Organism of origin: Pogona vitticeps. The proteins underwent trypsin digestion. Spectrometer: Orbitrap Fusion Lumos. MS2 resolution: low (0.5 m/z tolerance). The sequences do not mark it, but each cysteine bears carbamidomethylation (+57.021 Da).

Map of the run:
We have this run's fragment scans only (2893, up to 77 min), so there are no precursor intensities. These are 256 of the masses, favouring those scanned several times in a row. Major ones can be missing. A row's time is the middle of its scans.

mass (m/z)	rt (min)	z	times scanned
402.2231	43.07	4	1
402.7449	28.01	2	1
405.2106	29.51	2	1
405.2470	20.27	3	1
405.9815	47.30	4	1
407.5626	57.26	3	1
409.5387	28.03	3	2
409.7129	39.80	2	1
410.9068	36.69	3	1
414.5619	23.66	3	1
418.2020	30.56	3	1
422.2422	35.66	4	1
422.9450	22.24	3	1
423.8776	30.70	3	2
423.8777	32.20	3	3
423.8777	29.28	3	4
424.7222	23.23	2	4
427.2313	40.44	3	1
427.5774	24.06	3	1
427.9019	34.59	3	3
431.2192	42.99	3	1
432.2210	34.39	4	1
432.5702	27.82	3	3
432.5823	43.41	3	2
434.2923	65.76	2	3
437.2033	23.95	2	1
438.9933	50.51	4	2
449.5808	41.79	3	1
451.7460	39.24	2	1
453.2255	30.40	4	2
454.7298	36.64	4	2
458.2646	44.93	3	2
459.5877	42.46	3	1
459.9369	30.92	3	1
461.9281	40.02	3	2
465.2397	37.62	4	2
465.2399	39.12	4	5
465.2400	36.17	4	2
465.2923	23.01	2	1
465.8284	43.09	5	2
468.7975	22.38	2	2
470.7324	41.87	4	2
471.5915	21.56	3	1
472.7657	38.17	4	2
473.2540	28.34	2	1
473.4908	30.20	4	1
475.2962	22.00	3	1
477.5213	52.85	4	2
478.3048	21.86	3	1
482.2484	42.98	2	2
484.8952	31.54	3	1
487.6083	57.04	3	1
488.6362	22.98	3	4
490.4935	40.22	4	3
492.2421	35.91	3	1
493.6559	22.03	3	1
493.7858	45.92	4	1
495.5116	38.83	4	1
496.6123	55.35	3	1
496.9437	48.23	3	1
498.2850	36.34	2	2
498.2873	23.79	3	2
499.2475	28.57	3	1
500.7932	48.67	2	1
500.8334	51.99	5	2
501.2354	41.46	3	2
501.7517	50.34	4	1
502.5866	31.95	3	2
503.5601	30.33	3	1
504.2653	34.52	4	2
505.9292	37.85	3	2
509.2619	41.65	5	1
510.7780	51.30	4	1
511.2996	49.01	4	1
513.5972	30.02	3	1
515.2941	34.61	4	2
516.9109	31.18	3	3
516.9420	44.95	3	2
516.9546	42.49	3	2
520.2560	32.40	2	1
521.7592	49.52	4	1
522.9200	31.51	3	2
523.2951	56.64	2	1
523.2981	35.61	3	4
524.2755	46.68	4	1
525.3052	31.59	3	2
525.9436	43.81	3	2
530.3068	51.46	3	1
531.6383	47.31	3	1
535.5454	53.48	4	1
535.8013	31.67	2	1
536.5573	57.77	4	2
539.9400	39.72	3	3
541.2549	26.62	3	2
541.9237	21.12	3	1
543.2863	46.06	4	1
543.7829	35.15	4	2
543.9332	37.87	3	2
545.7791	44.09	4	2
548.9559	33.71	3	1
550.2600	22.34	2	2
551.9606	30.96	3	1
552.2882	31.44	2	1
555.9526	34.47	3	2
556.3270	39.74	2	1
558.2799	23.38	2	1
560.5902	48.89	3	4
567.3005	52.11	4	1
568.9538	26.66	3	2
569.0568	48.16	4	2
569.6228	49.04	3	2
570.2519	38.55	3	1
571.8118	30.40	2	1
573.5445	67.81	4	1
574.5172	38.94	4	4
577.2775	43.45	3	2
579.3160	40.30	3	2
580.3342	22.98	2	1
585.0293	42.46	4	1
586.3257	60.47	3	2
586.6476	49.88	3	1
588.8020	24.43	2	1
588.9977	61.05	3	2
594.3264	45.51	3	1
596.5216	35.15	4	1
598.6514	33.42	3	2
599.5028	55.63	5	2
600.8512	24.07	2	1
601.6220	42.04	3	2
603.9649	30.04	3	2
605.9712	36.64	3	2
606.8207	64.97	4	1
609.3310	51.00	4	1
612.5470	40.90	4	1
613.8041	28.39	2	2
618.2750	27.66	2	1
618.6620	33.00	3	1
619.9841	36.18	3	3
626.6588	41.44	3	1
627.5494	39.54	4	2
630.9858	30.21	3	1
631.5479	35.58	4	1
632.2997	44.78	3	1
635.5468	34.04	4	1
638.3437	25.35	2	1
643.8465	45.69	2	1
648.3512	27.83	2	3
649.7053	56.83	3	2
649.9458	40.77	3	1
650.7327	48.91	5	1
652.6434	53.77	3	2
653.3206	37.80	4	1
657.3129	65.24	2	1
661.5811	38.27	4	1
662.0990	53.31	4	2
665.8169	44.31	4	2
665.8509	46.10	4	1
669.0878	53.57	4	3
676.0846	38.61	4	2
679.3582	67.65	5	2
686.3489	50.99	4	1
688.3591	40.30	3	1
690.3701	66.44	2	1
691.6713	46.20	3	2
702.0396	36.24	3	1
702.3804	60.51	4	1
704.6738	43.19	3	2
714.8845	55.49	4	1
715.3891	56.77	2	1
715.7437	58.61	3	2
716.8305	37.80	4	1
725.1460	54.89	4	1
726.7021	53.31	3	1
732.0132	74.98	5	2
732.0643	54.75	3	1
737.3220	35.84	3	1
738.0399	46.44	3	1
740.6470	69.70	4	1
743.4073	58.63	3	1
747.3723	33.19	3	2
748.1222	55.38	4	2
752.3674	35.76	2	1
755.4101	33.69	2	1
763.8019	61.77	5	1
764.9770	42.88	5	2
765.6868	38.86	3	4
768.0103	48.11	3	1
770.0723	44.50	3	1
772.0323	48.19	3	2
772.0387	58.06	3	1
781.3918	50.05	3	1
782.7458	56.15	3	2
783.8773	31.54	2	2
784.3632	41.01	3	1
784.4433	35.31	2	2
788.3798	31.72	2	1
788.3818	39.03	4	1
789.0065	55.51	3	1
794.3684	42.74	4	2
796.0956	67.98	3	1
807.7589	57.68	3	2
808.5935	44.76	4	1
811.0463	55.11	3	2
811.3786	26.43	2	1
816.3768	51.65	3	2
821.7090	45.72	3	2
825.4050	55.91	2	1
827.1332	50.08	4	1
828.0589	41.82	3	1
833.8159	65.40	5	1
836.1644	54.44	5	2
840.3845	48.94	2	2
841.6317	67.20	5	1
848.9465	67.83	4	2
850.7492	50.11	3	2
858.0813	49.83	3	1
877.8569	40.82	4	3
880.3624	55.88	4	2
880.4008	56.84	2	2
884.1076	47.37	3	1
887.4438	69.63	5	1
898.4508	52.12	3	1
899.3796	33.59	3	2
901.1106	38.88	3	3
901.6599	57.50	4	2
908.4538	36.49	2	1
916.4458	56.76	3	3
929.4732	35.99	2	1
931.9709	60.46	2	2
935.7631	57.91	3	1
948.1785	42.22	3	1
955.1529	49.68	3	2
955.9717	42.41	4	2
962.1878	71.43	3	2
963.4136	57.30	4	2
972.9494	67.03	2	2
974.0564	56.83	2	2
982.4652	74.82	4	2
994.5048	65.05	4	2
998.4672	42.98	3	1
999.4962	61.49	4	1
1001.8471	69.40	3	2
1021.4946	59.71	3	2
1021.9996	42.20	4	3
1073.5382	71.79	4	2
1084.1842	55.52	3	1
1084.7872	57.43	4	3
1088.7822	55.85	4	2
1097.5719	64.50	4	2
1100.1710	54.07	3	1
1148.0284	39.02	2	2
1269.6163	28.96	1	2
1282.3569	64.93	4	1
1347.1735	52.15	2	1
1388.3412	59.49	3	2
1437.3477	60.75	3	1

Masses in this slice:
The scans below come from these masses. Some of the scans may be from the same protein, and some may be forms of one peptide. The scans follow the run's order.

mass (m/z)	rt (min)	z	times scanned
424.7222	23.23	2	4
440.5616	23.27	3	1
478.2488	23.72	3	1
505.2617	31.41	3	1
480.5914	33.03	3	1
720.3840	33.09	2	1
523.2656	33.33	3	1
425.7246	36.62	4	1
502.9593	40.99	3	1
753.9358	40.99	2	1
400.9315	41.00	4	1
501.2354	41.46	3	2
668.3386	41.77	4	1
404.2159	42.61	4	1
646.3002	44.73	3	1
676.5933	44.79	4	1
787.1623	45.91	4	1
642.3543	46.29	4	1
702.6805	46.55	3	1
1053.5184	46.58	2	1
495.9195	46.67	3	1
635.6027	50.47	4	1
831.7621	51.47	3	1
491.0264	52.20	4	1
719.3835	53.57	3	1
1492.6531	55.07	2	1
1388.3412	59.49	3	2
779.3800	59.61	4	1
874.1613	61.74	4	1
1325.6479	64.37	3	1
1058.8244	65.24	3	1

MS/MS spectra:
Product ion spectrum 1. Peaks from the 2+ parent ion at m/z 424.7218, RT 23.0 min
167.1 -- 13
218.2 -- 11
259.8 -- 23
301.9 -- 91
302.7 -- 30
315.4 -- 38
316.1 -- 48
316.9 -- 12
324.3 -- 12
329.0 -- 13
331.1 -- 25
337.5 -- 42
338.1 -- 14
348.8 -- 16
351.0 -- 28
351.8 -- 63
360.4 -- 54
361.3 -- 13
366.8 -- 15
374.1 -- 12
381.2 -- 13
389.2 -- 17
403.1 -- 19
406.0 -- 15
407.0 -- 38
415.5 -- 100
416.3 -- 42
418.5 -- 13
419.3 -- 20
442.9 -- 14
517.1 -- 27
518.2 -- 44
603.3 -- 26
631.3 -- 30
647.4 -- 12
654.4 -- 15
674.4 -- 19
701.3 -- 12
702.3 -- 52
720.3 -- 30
Explained peaks: no assignments
Proposed sequence: unknown

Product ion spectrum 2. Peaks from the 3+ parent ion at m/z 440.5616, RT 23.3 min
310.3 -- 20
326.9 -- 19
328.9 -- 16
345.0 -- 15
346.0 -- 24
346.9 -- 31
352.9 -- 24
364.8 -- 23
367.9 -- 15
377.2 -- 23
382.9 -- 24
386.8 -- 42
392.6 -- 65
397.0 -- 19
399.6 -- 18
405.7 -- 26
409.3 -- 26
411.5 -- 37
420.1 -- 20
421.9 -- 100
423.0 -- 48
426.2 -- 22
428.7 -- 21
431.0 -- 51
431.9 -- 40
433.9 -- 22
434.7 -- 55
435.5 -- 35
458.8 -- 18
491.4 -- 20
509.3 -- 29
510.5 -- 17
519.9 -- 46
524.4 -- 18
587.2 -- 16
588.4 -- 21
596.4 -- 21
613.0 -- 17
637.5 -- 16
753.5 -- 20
Explained peaks:
310.3,y2 +YK
509.3,y4 +AK
637.5,y5 +K
519.9,y10++
346.9,y10+++
588.4,y11++ +H
392.6,y11+++
426.2,b5
587.2,b12++
434.7,parent-H2O+++
Proposed sequence: SGHGSAGEKAKYK (confidence 0.99)

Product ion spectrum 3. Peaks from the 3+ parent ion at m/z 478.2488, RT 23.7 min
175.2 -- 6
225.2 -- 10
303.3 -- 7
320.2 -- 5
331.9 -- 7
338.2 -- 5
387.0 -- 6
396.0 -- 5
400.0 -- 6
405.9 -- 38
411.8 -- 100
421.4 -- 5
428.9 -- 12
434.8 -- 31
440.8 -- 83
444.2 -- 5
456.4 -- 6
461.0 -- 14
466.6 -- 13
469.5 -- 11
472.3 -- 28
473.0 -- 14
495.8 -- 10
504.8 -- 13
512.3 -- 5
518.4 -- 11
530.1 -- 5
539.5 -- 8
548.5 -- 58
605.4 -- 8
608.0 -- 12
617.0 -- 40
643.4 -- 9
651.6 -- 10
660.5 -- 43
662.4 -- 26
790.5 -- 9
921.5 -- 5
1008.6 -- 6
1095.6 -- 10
Explained peaks:
175.2,y1 +R
303.3,y2 +K
518.4,y4 +SK
605.4,y5 +S
662.4,y6 +G
331.9,y6++
790.5,y7 +Q
396.0,y7++
921.5,y8 +M
1008.6,y9 +S
504.8,y9++
1095.6,y10 +S
548.5,y10++
617.0,y11++ +H
411.8,y11+++
660.5,y12++ +S
440.8,y12+++
338.2,b3 +ISH
512.3,b5 +SS
643.4,b6 +M
495.8,y9-H2O++
539.5,y10-H2O++
608.0,y11-H2O++
651.6,y12-H2O++
320.2,b3-H2O
405.9,b8-H2O++ or y11-H2O+++
472.3,parent-H2O+++
Proposed sequence: ISHSSMQGSSKKR (confidence 0.99)

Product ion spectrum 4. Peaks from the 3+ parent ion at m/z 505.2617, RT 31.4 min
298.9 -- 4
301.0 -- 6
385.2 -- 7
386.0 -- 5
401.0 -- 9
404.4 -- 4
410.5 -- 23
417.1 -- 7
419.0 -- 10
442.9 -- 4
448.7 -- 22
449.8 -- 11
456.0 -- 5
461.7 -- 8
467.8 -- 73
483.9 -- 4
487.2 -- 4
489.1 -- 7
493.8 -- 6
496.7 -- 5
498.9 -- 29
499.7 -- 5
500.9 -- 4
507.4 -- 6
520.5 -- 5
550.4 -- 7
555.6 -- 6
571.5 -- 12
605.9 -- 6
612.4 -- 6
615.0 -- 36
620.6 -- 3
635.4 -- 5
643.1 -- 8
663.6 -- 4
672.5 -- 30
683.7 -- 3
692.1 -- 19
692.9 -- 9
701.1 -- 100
Explained peaks:
385.2,y7++
507.4,y9++ +DE
571.5,y10++ +K
615.0,y11++ +S
410.5,y11+++
672.5,y12++ +D
448.7,y12+++
701.1,y13++ +G
467.8,y13+++
692.1,y13-H2O++
Proposed sequence: IGDSKDEGGIRNPR (confidence 0.99)

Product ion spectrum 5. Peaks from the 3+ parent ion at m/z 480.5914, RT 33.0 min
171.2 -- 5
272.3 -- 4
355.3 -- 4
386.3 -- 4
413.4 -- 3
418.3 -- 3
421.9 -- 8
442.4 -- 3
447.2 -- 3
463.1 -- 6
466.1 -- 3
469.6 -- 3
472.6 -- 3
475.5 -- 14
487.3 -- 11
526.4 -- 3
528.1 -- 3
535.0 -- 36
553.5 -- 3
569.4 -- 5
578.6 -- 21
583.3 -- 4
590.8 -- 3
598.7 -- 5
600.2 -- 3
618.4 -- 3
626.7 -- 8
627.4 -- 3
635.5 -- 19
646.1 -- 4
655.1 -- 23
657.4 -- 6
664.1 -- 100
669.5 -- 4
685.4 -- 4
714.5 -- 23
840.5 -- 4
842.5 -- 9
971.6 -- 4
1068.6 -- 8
Explained peaks:
272.3,y2 +PR
386.3,y3 +N
487.3,y4 +T
657.4,y6 +GI
714.5,y7 +G
842.5,y8 +K
421.9,y8++
971.6,y9 +E
1068.6,y10 +P
535.0,y10++
578.6,y11++ +S
635.5,y12++ +N
664.1,y13++ +G
171.2,b2 +IG
840.5,b9
528.1,b11++ +IT
583.3,y5-NH3
569.4,y11-H2O++
655.1,y13-H2O++
Proposed sequence: IGNSPEKGGITNPR (confidence 0.99)

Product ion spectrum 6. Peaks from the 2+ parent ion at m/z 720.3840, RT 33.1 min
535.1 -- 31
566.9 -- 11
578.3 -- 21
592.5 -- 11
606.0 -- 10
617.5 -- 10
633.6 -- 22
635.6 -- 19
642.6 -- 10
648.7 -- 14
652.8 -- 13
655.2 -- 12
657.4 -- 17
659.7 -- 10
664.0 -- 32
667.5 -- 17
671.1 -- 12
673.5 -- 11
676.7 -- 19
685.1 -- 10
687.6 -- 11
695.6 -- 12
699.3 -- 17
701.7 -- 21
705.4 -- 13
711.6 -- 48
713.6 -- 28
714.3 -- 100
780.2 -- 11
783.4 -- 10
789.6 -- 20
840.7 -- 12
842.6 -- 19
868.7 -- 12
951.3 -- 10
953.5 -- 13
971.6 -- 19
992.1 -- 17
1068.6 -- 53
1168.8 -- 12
Same neutral mass as scan 5, in a different charge state and at about the same time. Recurring here: scan 5's y6, y7, y8, y9, y10, y10++ and y13++.
Explained peaks:
657.4,y6
714.3,y7 +G
842.6,y8 +K
971.6,y9 +E
1068.6,y10 +P
535.1,y10++
664.0,y13++ +GNS
783.4,b8
953.5,b10 +GI
1168.8,b12 +TN
711.6,parent-H2O++
Proposed sequence: IGNSPEKGGITNPR (confidence 0.99)

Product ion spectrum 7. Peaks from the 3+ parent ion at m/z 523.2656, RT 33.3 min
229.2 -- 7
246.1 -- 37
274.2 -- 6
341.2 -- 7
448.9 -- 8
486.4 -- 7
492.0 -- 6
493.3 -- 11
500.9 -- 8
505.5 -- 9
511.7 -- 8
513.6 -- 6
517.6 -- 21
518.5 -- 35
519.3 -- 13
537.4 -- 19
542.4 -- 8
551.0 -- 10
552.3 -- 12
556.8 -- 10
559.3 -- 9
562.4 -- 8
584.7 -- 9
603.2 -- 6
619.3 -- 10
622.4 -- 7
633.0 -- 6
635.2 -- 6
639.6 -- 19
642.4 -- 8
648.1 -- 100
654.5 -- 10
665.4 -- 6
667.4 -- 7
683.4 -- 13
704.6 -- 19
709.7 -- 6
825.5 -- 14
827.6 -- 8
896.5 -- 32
Explained peaks:
341.2,y3 +HGK
537.4,y5 +PV
665.4,y6 +K
825.5,y7 +C
896.5,y8 +A
448.9,y8++
505.5,y9++ +I
562.4,y10++ +N
619.3,y11++ +N
648.1,y12++ +G
704.6,y13++ +L
274.2,b2 +CL
559.3,b5 +GNN
654.5,b6-H2O
246.1,a2
517.6,parent-H2O+++
Proposed sequence: CLGNNIACKPVHGK (confidence 0.99)

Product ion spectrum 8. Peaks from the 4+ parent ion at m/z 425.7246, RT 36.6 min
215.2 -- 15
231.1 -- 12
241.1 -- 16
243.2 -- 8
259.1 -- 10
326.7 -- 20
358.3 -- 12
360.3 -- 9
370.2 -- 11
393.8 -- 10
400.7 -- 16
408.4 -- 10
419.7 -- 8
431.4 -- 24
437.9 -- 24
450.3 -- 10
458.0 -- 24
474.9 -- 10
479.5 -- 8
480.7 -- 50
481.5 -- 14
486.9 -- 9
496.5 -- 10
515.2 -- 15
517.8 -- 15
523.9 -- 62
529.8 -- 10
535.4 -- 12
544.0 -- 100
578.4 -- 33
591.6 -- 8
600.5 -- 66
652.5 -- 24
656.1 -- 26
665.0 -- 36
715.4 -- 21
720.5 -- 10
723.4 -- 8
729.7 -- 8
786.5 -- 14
Explained peaks:
360.3,y3 +GRK
431.4,y4 +A
578.4,y5 +F
715.4,y6 +H
358.3,y6++
544.0,y10++
600.5,y11++ +L
665.0,y12++ +E
729.7,y13++ +E
243.2,b2 +IE
215.2,a2
393.8,b7++ or y7++
458.0,y8++ or b8++
786.5,y7 or b7
Proposed sequence: IEEELGDKAHFAGRK (confidence 0.99)

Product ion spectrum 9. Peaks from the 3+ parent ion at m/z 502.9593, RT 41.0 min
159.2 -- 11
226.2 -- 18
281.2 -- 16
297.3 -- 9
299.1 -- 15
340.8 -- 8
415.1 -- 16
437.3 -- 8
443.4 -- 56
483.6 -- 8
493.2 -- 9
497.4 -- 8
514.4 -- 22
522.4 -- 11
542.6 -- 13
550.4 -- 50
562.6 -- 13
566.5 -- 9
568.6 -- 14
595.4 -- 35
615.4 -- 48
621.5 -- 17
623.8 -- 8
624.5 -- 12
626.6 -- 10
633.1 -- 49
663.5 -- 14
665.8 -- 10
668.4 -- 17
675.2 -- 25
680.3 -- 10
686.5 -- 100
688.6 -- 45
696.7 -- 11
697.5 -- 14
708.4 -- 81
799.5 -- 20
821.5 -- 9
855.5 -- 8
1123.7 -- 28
Explained peaks:
443.4,y4
514.4,y5 +A
615.4,y6 +T
686.5,y7 +A
799.5,y8 +L
1123.7,y11 +PNI
562.6,y11++
626.6,y12++ +K
675.2,y13++ +P
159.2,b2 +SA
595.4,b6
708.4,b7 +I
821.5,b8 +L
668.4,y7-H2O
437.3,b9-H2O++
Proposed sequence: SAPKPNILATAPQAK (confidence 0.99)

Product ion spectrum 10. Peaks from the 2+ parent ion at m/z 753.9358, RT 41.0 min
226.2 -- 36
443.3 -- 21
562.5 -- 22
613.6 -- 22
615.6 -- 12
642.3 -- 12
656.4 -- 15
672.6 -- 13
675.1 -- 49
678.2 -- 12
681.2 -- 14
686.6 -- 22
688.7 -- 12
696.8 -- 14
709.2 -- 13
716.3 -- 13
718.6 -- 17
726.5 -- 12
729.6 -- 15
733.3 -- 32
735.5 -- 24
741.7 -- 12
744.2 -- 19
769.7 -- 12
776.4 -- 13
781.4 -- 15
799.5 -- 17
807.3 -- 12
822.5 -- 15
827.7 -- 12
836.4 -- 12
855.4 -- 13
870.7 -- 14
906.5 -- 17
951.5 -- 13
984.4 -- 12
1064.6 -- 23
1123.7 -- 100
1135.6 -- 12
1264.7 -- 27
Same neutral mass as scan 9, at another charge and at about the same time. The peaks in common include scan 9's y4, y8, y11, y11++ and y13++.
Explained peaks:
443.3,y4
799.5,y8
1123.7,y11 +PNI
562.5,y11++
675.1,y13++ +PK
1064.6,b11
Proposed sequence: SAPKPNILATAPQAK (confidence 0.99)

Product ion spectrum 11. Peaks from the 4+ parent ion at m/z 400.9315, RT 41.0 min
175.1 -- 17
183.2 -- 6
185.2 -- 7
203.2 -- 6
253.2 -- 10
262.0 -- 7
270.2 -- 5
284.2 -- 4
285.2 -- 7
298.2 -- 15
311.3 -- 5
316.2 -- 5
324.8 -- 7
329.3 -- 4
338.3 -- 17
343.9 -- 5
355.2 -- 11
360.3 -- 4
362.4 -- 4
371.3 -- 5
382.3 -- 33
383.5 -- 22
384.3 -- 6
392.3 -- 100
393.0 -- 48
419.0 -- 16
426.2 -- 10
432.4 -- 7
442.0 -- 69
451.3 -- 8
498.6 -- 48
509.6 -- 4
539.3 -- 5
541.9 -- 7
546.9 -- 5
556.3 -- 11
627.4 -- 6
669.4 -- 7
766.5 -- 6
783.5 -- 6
Explained peaks:
175.1,y1 +R
426.2,b10++
285.2,b4-H2O
498.6,y11++ or b12++
Proposed sequence: AGSSESSSSAGSSGSLSR (confidence 0.65); else anything else (confidence 0.35)

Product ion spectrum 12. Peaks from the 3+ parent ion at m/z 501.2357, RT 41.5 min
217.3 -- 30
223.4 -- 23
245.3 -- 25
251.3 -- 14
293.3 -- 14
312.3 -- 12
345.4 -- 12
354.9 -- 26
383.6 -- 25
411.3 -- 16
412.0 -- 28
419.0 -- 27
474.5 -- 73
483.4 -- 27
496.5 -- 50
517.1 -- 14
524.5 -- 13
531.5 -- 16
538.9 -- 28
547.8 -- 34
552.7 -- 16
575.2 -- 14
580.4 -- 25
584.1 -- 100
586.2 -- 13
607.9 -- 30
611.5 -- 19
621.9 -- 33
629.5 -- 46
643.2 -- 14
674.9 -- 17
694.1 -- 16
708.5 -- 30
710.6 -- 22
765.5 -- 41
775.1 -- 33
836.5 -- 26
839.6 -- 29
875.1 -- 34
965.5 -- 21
Explained peaks:
312.3,y2 +HR
411.3,y3 +V
611.5,y5 +SI
708.5,y6 +P
354.9,y6++
765.5,y7 +G
383.6,y7++
836.5,y8 +A
419.0,y8++
965.5,y9 +E
483.4,y9++
547.8,y10++ +E
629.5,y11++ +Y
694.1,y12++ +E
538.9,y10-H2O++
Proposed sequence: DEYEEAGPSIVHR (confidence 0.99)

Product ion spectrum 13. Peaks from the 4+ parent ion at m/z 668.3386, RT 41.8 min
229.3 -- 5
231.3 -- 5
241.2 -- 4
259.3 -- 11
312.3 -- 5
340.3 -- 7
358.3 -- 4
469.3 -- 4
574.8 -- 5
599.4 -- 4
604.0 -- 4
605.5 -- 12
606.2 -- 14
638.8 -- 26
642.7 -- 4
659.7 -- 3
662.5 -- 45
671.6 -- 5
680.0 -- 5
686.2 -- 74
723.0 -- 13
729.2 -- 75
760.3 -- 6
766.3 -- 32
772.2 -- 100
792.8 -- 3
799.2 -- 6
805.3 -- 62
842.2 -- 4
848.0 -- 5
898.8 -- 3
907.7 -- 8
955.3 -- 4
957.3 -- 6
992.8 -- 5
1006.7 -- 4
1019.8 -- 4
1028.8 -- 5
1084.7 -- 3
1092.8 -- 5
Explained peaks: no assignments
Proposed sequence: unassigned

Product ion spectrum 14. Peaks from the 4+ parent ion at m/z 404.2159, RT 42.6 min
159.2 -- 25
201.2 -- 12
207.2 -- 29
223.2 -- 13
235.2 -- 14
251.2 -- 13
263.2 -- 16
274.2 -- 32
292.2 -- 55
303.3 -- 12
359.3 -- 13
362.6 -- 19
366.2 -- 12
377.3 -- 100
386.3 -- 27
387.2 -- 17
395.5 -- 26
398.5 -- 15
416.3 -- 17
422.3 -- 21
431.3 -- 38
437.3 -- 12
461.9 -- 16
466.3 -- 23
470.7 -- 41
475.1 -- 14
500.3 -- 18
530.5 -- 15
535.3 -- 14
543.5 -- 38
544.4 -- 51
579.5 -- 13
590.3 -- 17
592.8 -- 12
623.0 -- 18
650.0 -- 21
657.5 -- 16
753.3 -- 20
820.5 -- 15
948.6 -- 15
Explained peaks:
303.3,y2 +RK
431.3,y3 +Q
544.4,y4 +L
657.5,y5 +L
820.5,y6 +Y
274.2,y6+++
948.6,y7 +Q
475.1,y7++
543.5,y8++ +H
650.0,y10++ +NV
159.2,a2
592.8,y9++ or b10++
Proposed sequence: DAENVHQYLLQRK (confidence 0.99)

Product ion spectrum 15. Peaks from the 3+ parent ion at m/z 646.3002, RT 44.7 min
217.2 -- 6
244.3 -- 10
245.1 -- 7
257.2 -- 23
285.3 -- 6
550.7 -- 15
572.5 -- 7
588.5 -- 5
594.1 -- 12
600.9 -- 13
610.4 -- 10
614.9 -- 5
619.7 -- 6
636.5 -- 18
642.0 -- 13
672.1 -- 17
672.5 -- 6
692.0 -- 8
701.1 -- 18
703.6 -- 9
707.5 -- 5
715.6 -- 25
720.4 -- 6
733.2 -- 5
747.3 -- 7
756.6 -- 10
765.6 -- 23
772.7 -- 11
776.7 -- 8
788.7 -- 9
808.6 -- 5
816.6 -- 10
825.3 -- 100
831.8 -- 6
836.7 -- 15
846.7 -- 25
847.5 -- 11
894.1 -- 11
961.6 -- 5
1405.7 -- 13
Compared with scan 12, this peptide measures about 435.19 Da heavier. Moved by the same mass, divided by the ion's charge: scan 12's y2 to 747.3 (y5 here), y6++ to 572.5 (y9++ here), y7++ to 600.9 (y10++ here), y8++ to 636.5 (y11++ here), y9++ to 701.1 (y12++ here).
Explained peaks:
610.4,y4
747.3,y5 +H
572.5,y9++
600.9,y10++ +G
636.5,y11++ +A
701.1,y12++ +E
765.6,y13++ +E
692.0,y12-H2O++
756.6,y13-H2O++
733.2,b13-H2O++
217.2,a2
846.7,y14++ or y6
Proposed sequence: DEYEEAGPSIVHRKCF (confidence 0.99)

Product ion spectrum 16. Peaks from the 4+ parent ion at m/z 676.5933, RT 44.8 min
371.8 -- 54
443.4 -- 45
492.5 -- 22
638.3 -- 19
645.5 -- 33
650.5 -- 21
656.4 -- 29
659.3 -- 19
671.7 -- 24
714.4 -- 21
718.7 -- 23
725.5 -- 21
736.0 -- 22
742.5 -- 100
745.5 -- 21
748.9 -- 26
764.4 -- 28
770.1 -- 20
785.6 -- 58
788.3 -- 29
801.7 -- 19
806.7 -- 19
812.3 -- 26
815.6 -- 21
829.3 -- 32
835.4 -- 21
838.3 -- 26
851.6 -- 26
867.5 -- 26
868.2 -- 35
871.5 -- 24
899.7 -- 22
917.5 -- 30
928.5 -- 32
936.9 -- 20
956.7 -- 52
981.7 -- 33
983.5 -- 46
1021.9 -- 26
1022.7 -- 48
Explained peaks:
645.5,y5
742.5,y6 +P
371.8,y6++
871.5,y7 +E
928.5,y8 +G
764.4,b16++
838.3,b17++ +F
981.7,b20++ +TGE
638.3,b7-NH3
Proposed sequence: VSSAPRGPSKASSITTFTGEPNVCPR (confidence 0.60); else anything else (confidence 0.40)

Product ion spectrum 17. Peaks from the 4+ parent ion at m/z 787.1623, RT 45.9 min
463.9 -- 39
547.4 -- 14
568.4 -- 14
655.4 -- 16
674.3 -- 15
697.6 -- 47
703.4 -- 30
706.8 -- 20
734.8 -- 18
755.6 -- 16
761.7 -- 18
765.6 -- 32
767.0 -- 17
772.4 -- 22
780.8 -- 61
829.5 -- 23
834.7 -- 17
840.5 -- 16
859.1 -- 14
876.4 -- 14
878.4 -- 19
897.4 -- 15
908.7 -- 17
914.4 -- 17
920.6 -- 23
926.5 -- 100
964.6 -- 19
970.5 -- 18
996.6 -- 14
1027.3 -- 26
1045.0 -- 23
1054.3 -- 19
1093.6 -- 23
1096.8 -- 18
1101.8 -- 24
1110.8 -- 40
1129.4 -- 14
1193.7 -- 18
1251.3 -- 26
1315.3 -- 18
Explained peaks:
772.4,y8
829.5,y9 +G
926.5,y10 +P
463.9,y10++
1027.3,y22++
568.4,b5
1093.6,b10
547.4,b10++
655.4,b19+++
674.3,b20+++ +G
1054.3,b21++ +S
703.4,b21+++
1110.8,b22++ +L
1101.8,b22-H2O++
908.7,b18-H2O++ or y10-H2O
Proposed sequence: NRPTVPPPPHPPAPHLAGEGSLPGGPPSTASR (confidence 0.90)

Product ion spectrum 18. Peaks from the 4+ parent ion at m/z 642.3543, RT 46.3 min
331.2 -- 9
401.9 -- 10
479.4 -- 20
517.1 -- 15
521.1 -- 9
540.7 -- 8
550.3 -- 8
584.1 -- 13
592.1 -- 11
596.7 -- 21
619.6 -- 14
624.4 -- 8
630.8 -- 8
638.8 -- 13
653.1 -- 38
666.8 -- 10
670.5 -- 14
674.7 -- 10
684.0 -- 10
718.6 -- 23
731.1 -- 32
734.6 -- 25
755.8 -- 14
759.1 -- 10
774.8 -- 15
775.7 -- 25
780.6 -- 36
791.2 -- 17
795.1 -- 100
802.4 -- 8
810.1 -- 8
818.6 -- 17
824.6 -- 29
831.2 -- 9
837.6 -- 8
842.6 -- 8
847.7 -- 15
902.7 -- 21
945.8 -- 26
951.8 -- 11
Explained peaks:
842.6,y7
584.1,y10++ +PLN
619.6,y11++ +A
684.0,y12++ +E
734.6,y13++ +T
791.2,y14++ +L
847.7,y15++ +L
945.8,y17++ +PV
795.1,y21+++
550.3,b10++
902.7,b17-H2O++
Proposed sequence: IAPEEHPVLLTEAPLNPKANREK (confidence 0.99)

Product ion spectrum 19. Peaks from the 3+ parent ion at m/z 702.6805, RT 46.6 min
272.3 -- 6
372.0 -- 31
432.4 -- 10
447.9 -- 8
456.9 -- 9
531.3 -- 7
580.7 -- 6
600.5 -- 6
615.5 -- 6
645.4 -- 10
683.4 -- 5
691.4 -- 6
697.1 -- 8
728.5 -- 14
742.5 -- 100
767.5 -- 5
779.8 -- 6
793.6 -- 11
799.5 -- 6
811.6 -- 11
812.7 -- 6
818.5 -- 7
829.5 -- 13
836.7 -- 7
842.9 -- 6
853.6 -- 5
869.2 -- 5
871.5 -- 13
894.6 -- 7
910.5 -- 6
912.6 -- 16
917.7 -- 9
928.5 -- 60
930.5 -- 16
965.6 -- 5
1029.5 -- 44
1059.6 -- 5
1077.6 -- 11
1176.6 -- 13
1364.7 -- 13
Explained peaks:
272.3,y2 +PR
432.4,y3 +C
531.3,y4 +V
645.4,y5 +N
742.5,y6 +P
372.0,y6++
871.5,y7 +E
928.5,y8 +G
1029.5,y9 +T
1176.6,y10 +F
869.2,y16++
615.5,b7
728.5,b8 +I
829.5,b9 +T
930.5,b10 +T
1077.6,b11 +F
1364.7,b14 +TGE
917.7,b18++
853.6,y7-H2O
910.5,y8-H2O
811.6,b9-H2O
912.6,b10-H2O
456.9,b10-H2O++
1059.6,b11-H2O
697.1,parent-H2O+++
812.7,b9-H2O iso1
Proposed sequence: GPSKASSITTFTGEPNVCPR (confidence 0.99)

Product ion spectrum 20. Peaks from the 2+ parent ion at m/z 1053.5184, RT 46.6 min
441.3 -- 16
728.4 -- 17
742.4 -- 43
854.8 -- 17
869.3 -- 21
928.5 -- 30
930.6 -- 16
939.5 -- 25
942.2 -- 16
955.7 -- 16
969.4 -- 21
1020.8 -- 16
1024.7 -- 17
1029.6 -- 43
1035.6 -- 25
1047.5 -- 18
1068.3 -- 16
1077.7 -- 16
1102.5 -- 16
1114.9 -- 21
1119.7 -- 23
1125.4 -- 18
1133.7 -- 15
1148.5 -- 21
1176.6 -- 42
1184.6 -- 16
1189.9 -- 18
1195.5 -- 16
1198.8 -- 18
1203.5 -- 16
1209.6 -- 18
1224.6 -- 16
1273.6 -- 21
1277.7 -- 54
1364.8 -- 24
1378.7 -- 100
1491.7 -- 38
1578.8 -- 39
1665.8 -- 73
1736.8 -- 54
The same neutral mass as scan 19, in a different charge state and at about the same time. Shared peaks include scan 19's b8, b10, b11, b14, y6, y8, y9 and y10.
Explained peaks:
742.4,y6
928.5,y8 +GE
1029.6,y9 +T
1176.6,y10 +F
1277.7,y11 +T
1378.7,y12 +T
1491.7,y13 +I
1578.8,y14 +S
1665.8,y15 +S
1736.8,y16 +A
441.3,b5
728.4,b8 +SSI
930.6,b10 +TT
1077.7,b11 +F
1364.8,b14 +TGE
Proposed sequence: GPSKASSITTFTGEPNVCPR (confidence 0.99)

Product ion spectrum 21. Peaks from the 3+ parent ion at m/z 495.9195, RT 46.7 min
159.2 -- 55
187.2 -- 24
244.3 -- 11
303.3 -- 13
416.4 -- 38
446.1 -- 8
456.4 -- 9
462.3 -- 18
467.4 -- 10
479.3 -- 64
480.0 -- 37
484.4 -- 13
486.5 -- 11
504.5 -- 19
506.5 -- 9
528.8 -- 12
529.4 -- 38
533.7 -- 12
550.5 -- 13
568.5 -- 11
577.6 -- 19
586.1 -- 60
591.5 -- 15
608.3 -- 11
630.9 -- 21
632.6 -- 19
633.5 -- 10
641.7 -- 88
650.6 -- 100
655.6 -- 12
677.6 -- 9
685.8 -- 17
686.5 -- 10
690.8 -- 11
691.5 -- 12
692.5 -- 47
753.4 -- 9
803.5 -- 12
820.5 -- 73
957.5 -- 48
Relative to scan 14, the neutral mass is about 128.10 Da lighter. Shifted by that mass: that scan's y3 to 303.3 (y2 here), y4 to 416.4 (y3 here), y5 to 529.4 (y4 here), y6 to 692.5 (y5 here), y7 to 820.5 (y6 here).
Explained peaks:
303.3,y2 +QR
416.4,y3 +L
529.4,y4 +L
692.5,y5 +Y
820.5,y6 +Q
528.8,y8++ +VH
586.1,y9++ +N
650.6,y10++ +E
685.8,y11++ +A
187.2,b2 +DA
803.5,y6-NH3
159.2,a2
479.3,b8++ or y7++
957.5,b8 or y7
Proposed sequence: DAENVHQYLLQR (confidence 0.99)

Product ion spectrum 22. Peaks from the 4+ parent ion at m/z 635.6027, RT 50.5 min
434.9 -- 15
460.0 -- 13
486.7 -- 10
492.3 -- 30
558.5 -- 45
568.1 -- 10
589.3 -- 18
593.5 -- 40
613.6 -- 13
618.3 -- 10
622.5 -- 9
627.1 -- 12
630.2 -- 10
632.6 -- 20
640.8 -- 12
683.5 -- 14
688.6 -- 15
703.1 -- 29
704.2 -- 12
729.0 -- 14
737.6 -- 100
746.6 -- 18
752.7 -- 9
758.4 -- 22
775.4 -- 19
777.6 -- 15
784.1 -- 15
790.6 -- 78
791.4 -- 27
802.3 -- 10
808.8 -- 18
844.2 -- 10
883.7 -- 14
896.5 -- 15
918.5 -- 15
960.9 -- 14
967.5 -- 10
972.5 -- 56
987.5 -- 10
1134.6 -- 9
Explained peaks:
972.5,y8
737.6,y12++
492.3,y12+++
844.2,y14++ +NV
758.4,y19+++
790.6,y20+++ +P
967.5,b9
746.6,b20+++
Proposed sequence: GLPSLQEKNVPIYKPQTLETQR (confidence 0.99)

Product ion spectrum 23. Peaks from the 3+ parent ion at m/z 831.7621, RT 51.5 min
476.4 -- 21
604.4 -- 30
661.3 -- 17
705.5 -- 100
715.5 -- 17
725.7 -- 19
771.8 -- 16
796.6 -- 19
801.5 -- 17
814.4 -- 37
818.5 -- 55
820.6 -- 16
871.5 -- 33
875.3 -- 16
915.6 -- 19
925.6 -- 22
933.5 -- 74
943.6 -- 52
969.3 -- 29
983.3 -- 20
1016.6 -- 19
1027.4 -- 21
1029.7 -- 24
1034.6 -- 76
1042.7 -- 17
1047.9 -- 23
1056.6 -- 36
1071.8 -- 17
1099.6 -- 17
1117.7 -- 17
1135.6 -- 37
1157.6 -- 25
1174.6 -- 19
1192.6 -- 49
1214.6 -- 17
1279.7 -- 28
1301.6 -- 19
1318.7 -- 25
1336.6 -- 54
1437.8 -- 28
Explained peaks:
476.4,y4
604.4,y5 +Q
705.5,y6 +T
818.5,y7 +I
933.5,y8 +D
1034.6,y9 +T
1135.6,y10 +T
1192.6,y11 +G
1279.7,y12 +S
1336.6,y13 +G
1437.8,y14 +T
969.3,y19++
715.5,b7
814.4,b8 +V
943.6,b9 +E
1056.6,b10 +L
1157.6,b11 +T
1214.6,b12 +G
1301.6,b13 +S
801.5,y7-NH3
915.6,y8-H2O
1016.6,y9-H2O
1174.6,y11-H2O
1318.7,y13-H2O
925.6,b9-H2O
1117.7,y22-H2O++ or y10-H2O
Proposed sequence: IKEEGTGVELTGSGTTDITQTLSR (confidence 0.99)

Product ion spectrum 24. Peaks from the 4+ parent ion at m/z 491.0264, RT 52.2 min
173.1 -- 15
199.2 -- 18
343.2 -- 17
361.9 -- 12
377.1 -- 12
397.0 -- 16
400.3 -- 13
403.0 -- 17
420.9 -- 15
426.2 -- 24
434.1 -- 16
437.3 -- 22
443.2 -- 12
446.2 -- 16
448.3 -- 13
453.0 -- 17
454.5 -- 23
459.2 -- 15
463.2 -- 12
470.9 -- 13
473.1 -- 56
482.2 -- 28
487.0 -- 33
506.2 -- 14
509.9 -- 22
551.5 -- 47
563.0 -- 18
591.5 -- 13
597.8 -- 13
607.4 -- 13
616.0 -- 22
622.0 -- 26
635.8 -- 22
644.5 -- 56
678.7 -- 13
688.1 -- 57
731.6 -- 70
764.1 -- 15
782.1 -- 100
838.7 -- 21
Explained peaks:
437.3,y7++
551.5,y9++ +EV
616.0,y10++ +E
644.5,y11++ +G
688.1,y12++ +S
459.2,y12+++
731.6,y13++ +S
782.1,y14++ +T
838.7,y15++ +L
173.1,b2 +TA
Proposed sequence: TALLTSSGEEVAMRKLVR (confidence 0.99)

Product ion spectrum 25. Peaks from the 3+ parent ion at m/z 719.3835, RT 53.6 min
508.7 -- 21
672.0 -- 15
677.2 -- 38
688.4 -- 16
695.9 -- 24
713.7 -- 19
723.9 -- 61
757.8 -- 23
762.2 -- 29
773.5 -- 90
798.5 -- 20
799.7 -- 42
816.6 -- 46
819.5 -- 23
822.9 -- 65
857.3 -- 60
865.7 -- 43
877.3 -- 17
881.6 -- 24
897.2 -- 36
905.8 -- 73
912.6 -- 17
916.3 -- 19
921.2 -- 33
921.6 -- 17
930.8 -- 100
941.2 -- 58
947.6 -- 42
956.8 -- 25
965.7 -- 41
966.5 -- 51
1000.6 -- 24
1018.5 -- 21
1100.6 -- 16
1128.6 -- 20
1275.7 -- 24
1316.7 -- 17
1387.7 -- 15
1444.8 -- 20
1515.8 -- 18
Explained peaks:
881.6,y8
762.2,y14++
508.7,y14+++
819.5,y15++ +D
877.3,y16++ +D
905.8,y17++ +G
941.2,y18++ +A
695.9,y20+++ +GF
1128.6,b12
1275.7,b13 +F
713.7,parent-H2O+++
Proposed sequence: AGFAGDDAPRAVFPSIVGRPR (confidence 0.90)

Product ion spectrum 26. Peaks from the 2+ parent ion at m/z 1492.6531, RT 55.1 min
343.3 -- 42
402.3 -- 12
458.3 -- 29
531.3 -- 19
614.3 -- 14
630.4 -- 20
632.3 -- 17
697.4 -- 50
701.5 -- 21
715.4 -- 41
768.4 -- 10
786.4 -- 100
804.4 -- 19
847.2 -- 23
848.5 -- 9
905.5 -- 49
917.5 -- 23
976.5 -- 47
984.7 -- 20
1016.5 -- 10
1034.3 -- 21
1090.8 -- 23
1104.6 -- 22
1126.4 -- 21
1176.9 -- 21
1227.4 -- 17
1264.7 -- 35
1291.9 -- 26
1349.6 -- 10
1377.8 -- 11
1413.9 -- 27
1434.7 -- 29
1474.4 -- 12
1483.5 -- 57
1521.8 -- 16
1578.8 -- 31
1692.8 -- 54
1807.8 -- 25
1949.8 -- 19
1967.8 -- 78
Explained peaks:
343.3,y3 +APR
458.3,y4 +D
630.4,y6 +GD
701.5,y7 +A
848.5,y8 +F
905.5,y9 +G
976.5,y10 +A
1104.6,y11 +K
1264.7,y12 +C
1377.8,y13-H2O
1434.7,y14-H2O
1521.8,y15-H2O
1578.8,y16-H2O
1692.8,a17
1483.5,parent-H2O++
Proposed sequence: M[+15.9949]ADEEIAALVVDN[+0.9840]GSGMCKAGFAGDDAPR (confidence 0.90)

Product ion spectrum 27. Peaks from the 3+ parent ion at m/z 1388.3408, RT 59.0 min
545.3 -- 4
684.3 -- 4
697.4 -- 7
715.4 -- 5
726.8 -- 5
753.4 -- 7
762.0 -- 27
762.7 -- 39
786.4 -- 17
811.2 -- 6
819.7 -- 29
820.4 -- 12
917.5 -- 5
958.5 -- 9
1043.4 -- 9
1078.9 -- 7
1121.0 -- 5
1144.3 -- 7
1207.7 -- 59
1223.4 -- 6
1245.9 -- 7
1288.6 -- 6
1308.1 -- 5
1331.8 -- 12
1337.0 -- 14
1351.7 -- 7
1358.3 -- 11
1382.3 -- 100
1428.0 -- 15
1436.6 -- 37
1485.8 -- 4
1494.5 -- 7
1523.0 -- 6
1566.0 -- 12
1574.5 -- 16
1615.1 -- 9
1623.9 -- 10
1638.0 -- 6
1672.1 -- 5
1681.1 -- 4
Explained peaks:
697.4,y6
726.8,y13++
1523.0,y14 +A
1638.0,y15 +D
819.7,y15++
1043.4,y20++
1078.9,y21++ +A
1288.6,y24++ +MCK
1436.6,y28-H2O++
958.5,y28-H2O+++ or y28-NH3+++
1382.3,parent-H2O+++
Proposed sequence: M[+15.9949]ADEEIAALVVDNGSGMCKAGFAGDDAPRAVFPSIVGRPR (confidence 0.35); else MADEEIAALVVDNGSGM[+15.9949]CKAGFAGDDAPRAVFPSIVGRPR (confidence 0.25); else anything else (confidence 0.40)

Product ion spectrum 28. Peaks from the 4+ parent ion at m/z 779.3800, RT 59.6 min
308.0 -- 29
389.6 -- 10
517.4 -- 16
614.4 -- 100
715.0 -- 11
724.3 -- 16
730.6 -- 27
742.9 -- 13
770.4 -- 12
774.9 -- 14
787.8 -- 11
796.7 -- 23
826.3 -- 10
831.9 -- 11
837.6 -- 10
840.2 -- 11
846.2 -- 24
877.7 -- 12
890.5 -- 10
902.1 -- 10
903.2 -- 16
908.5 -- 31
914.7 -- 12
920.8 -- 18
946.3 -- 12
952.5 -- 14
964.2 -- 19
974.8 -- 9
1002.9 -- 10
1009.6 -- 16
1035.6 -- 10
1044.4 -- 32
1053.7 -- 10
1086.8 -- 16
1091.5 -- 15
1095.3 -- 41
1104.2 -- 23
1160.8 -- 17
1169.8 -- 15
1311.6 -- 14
Explained peaks:
517.4,y5
614.4,y6 +P
308.0,y6++
908.5,y8 +MY
1009.6,y9 +T
1311.6,y13
796.7,b13++
846.2,b14++ +V
946.3,b16++ +LS
974.8,b17++ +G
1002.9,b18++ +G
1053.7,b19++ +T
1104.2,b20++ +T
1169.8,b21++ +M
890.5,y8-H2O
1095.3,b20-H2O++
1160.8,b21-H2O++
774.9,parent-H2O++++
Proposed sequence: CDIDIRKDLYANNVLSGGTTMYPGIGDR (confidence 0.90)

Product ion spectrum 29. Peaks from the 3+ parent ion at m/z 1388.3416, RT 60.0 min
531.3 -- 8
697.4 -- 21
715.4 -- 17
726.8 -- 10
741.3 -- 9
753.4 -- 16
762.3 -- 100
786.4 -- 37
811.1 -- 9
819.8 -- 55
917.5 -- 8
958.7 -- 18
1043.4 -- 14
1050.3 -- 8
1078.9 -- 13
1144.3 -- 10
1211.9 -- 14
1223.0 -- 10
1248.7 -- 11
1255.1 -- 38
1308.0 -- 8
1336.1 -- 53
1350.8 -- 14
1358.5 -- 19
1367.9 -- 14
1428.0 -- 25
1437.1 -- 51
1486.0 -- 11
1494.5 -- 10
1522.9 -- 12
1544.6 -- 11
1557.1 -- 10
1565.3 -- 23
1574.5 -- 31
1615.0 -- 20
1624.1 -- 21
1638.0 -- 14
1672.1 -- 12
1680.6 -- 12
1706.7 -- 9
Explained peaks:
697.4,y6
1522.9,y14
1638.0,y15 +D
819.8,y15++
1078.9,y21++
1223.0,y23++ +CK
762.3,y22+++ or y14++
1043.4,b10 or y20++
Proposed sequence: MADEEIAALVVDNGSGM[+15.9949]CKAGFAGDDAPRAVFPSIVGRPR (confidence 0.30); else M[+15.9949]ADEEIAALVVDNGSGMCKAGFAGDDAPRAVFPSIVGRPR (confidence 0.25); else anything else (confidence 0.45)

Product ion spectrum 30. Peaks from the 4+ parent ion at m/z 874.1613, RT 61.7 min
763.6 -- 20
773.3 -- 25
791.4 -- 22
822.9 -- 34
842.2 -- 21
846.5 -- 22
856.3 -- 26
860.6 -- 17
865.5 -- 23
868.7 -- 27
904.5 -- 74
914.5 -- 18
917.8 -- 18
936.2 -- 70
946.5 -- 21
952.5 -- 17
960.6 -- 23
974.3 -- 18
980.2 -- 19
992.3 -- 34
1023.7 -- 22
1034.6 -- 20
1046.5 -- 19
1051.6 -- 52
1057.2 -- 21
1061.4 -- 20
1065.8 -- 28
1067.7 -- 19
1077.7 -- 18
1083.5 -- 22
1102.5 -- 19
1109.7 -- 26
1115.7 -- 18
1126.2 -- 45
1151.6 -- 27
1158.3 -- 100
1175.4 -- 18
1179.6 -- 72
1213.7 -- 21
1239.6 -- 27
Explained peaks:
1102.5,y9
1239.6,y10 +H
842.2,y15++
936.2,y17++ +GM
992.3,y18++ +I
1109.7,y20++ +SF
1158.3,y21++ +P
791.4,b6
904.5,b7 +L
1051.6,b8 +F
1179.6,b9 +Q
1151.6,a9
Proposed sequence: FRCPETLFQPSFIGMESAGVHETTYNSIM[+15.9949]K (confidence 0.45); else FRCPETLFQPSFIGM[+15.9949]ESAGVHETTYNSIMK (confidence 0.40)

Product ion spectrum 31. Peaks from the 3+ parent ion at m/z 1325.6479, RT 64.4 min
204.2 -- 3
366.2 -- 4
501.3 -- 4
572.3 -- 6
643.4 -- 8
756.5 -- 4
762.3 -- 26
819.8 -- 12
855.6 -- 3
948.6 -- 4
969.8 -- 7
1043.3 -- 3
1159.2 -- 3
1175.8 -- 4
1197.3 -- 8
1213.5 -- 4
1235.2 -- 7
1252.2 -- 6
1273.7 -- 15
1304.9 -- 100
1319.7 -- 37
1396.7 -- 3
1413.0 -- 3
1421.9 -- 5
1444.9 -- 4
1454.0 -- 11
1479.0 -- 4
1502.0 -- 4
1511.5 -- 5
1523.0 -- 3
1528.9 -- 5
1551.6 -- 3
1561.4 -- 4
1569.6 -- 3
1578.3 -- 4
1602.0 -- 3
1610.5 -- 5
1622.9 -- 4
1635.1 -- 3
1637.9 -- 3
Explained peaks:
1523.0,y14
1637.9,y15 +D
819.8,y15++
1043.3,y20++
1396.7,y27++
1454.0,y28++ +N
969.8,y28+++
1511.5,y29++ +D
1610.5,y31++ +VV
1159.2,y34+++ +AAL
1273.7,y37+++ +DDI
501.3,b4
572.3,b5 +A
643.4,b6 +A
756.5,b7 +L
855.6,b8 +V
1444.9,y28-H2O++
762.3,y14++ or y22+++
1319.7,parent-H2O+++
Proposed sequence: [+42.0106]-DDDIAALVVDNGSGM[+15.9949]CKAGFAGDDAPRAVFPSIVGRPR (confidence 0.90)

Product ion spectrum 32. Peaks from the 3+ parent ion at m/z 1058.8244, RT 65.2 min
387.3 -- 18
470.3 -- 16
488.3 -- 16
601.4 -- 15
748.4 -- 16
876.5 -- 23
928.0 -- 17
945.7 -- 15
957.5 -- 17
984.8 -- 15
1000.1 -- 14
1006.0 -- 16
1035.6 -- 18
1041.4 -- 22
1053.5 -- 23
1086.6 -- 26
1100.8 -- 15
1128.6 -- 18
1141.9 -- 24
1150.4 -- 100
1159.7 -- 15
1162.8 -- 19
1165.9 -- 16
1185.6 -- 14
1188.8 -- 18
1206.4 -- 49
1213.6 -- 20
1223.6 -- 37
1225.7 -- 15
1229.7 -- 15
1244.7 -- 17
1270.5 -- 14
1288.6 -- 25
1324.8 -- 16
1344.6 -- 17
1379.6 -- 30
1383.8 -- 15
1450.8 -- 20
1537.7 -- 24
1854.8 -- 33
Explained peaks:
957.5,y8
1086.6,y9 +E
1223.6,y10 +H
1379.6,y12 +GV
1450.8,y13 +A
1537.7,y14 +S
1854.8,y17 +GME
928.0,y17++
984.8,y18++ +I
1150.4,y21++ +PSF
1344.6,y24++ +LFQ
387.3,b3 +CPE
488.3,b4 +T
601.4,b5 +L
748.4,b6 +F
876.5,b7 +Q
1100.8,b20-H2O++
1383.8,b25-H2O++
470.3,b4-H2O or y8-H2O++
Proposed sequence: CPETLFQPSFIGMESAGVHETTYNSIMK (confidence 0.99)

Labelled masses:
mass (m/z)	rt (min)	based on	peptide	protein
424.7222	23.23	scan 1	unassigned	-
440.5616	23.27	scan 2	SGHGSAGEKAKYK	UQCRC2
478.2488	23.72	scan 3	ISHSSMQGSSKKR	LMNA
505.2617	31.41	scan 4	IGDSKDEGGIRNPR	Uncharacterized protein isoform X1 (A0ABM5GF69)
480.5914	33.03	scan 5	IGNSPEKGGITNPR	Uncharacterized protein isoform X1 (A0ABM5GF69)
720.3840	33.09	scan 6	IGNSPEKGGITNPR	Uncharacterized protein isoform X1 (A0ABM5GF69)
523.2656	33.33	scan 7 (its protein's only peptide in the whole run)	CLGNNIACKPVHGK	F12 (rests on one peptide)
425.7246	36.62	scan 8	IEEELGDKAHFAGRK	ENO3
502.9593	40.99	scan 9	SAPKPNILATAPQAK	UQCRC2
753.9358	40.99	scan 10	SAPKPNILATAPQAK	UQCRC2
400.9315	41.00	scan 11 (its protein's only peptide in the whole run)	AGSSESSSSAGSSGSLSR (uncertain)	ARPP21, if the peptide is right (rests on one peptide)
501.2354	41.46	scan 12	DEYEEAGPSIVHR	a variant or close relative of ACTA1
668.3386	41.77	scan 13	unassigned	-
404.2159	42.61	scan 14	DAENVHQYLLQRK	NPEPPS
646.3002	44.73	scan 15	DEYEEAGPSIVHRKCF	a variant or close relative of ACTA1
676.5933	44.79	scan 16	VSSAPRGPSKASSITTFTGEPNVCPR (uncertain)	Cysteine-rich protein 2 (A0A6J0V8W7), if the peptide is right
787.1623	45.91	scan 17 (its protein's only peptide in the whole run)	NRPTVPPPPHPPAPHLAGEGSLPGGPPSTASR	ARHGAP17 (rests on one peptide)
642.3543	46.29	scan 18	IAPEEHPVLLTEAPLNPKANREK	a variant or close relative of ACTA1
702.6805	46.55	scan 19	GPSKASSITTFTGEPNVCPR	Cysteine-rich protein 2 (A0A6J0V8W7)
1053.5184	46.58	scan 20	GPSKASSITTFTGEPNVCPR	Cysteine-rich protein 2 (A0A6J0V8W7)
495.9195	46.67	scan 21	DAENVHQYLLQR	NPEPPS
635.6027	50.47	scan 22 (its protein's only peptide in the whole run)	GLPSLQEKNVPIYKPQTLETQR	CHDH (rests on one peptide)
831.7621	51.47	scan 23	IKEEGTGVELTGSGTTDITQTLSR	Alpha-2-macroglobulin-like (A0ABM5FGL5)
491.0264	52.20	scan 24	TALLTSSGEEVAMRKLVR	LMNA
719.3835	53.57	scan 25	AGFAGDDAPRAVFPSIVGRPR	ACTA1
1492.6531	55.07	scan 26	M[+15.9949]ADEEIAALVVDN[+0.9840]GSGMCKAGFAGDDAPR	a variant or close relative of ACTA1
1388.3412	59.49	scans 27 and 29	M[+15.9949]ADEEIAALVVDNGSGMCKAGFAGDDAPRAVFPSIVGRPR (only a guess)	a variant or close relative of ACTA1, if the peptide is right
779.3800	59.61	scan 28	CDIDIRKDLYANNVLSGGTTMYPGIGDR	a variant or close relative of ACTA1
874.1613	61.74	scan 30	FRCPETLFQPSFIGMESAGVHETTYNSIM[+15.9949]K (site uncertain)	a variant or close relative of ACTA1
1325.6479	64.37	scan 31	[+42.0106]-DDDIAALVVDNGSGM[+15.9949]CKAGFAGDDAPRAVFPSIVGRPR	a variant or close relative of ACTA1
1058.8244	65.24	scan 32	CPETLFQPSFIGMESAGVHETTYNSIMK	a variant or close relative of ACTA1

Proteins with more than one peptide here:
- Scans 2, 9 and 10: 2 peptides of Cytochrome b-c1 complex subunit 2, mitochondrial (UQCRC2, A0A6J0U360). These scans cover residues 20-34 and 246-258 of its 457 residues.
- Scans 3 and 24: 2 peptides of Lamin isoform X1 (LMNA, A0ABM5F3T8). These scans cover residues 483-495 and 604-621 of its 740 residues.
- Scans 4, 5 and 6: 2 peptides of Uncharacterized protein isoform X1 (LOC110076029, A0ABM5GF69). These scans cover residues 283-296 and 474-487 of its 696 residues.
- Scans 12, 15, 18, 25, 26, 28, 30, 31 and 32: 9 peptides of Actin, alpha skeletal muscle (ACTA1, A0A6J0T852) or of its close relatives. Scans 27 and 29 may belong here too.
- Scans 14 and 21: 2 peptides of Puromycin-sensitive aminopeptidase isoform X1 (NPEPPS, A0A6J0T2U7). These scans cover residues 1063-1075 of its 1081 residues.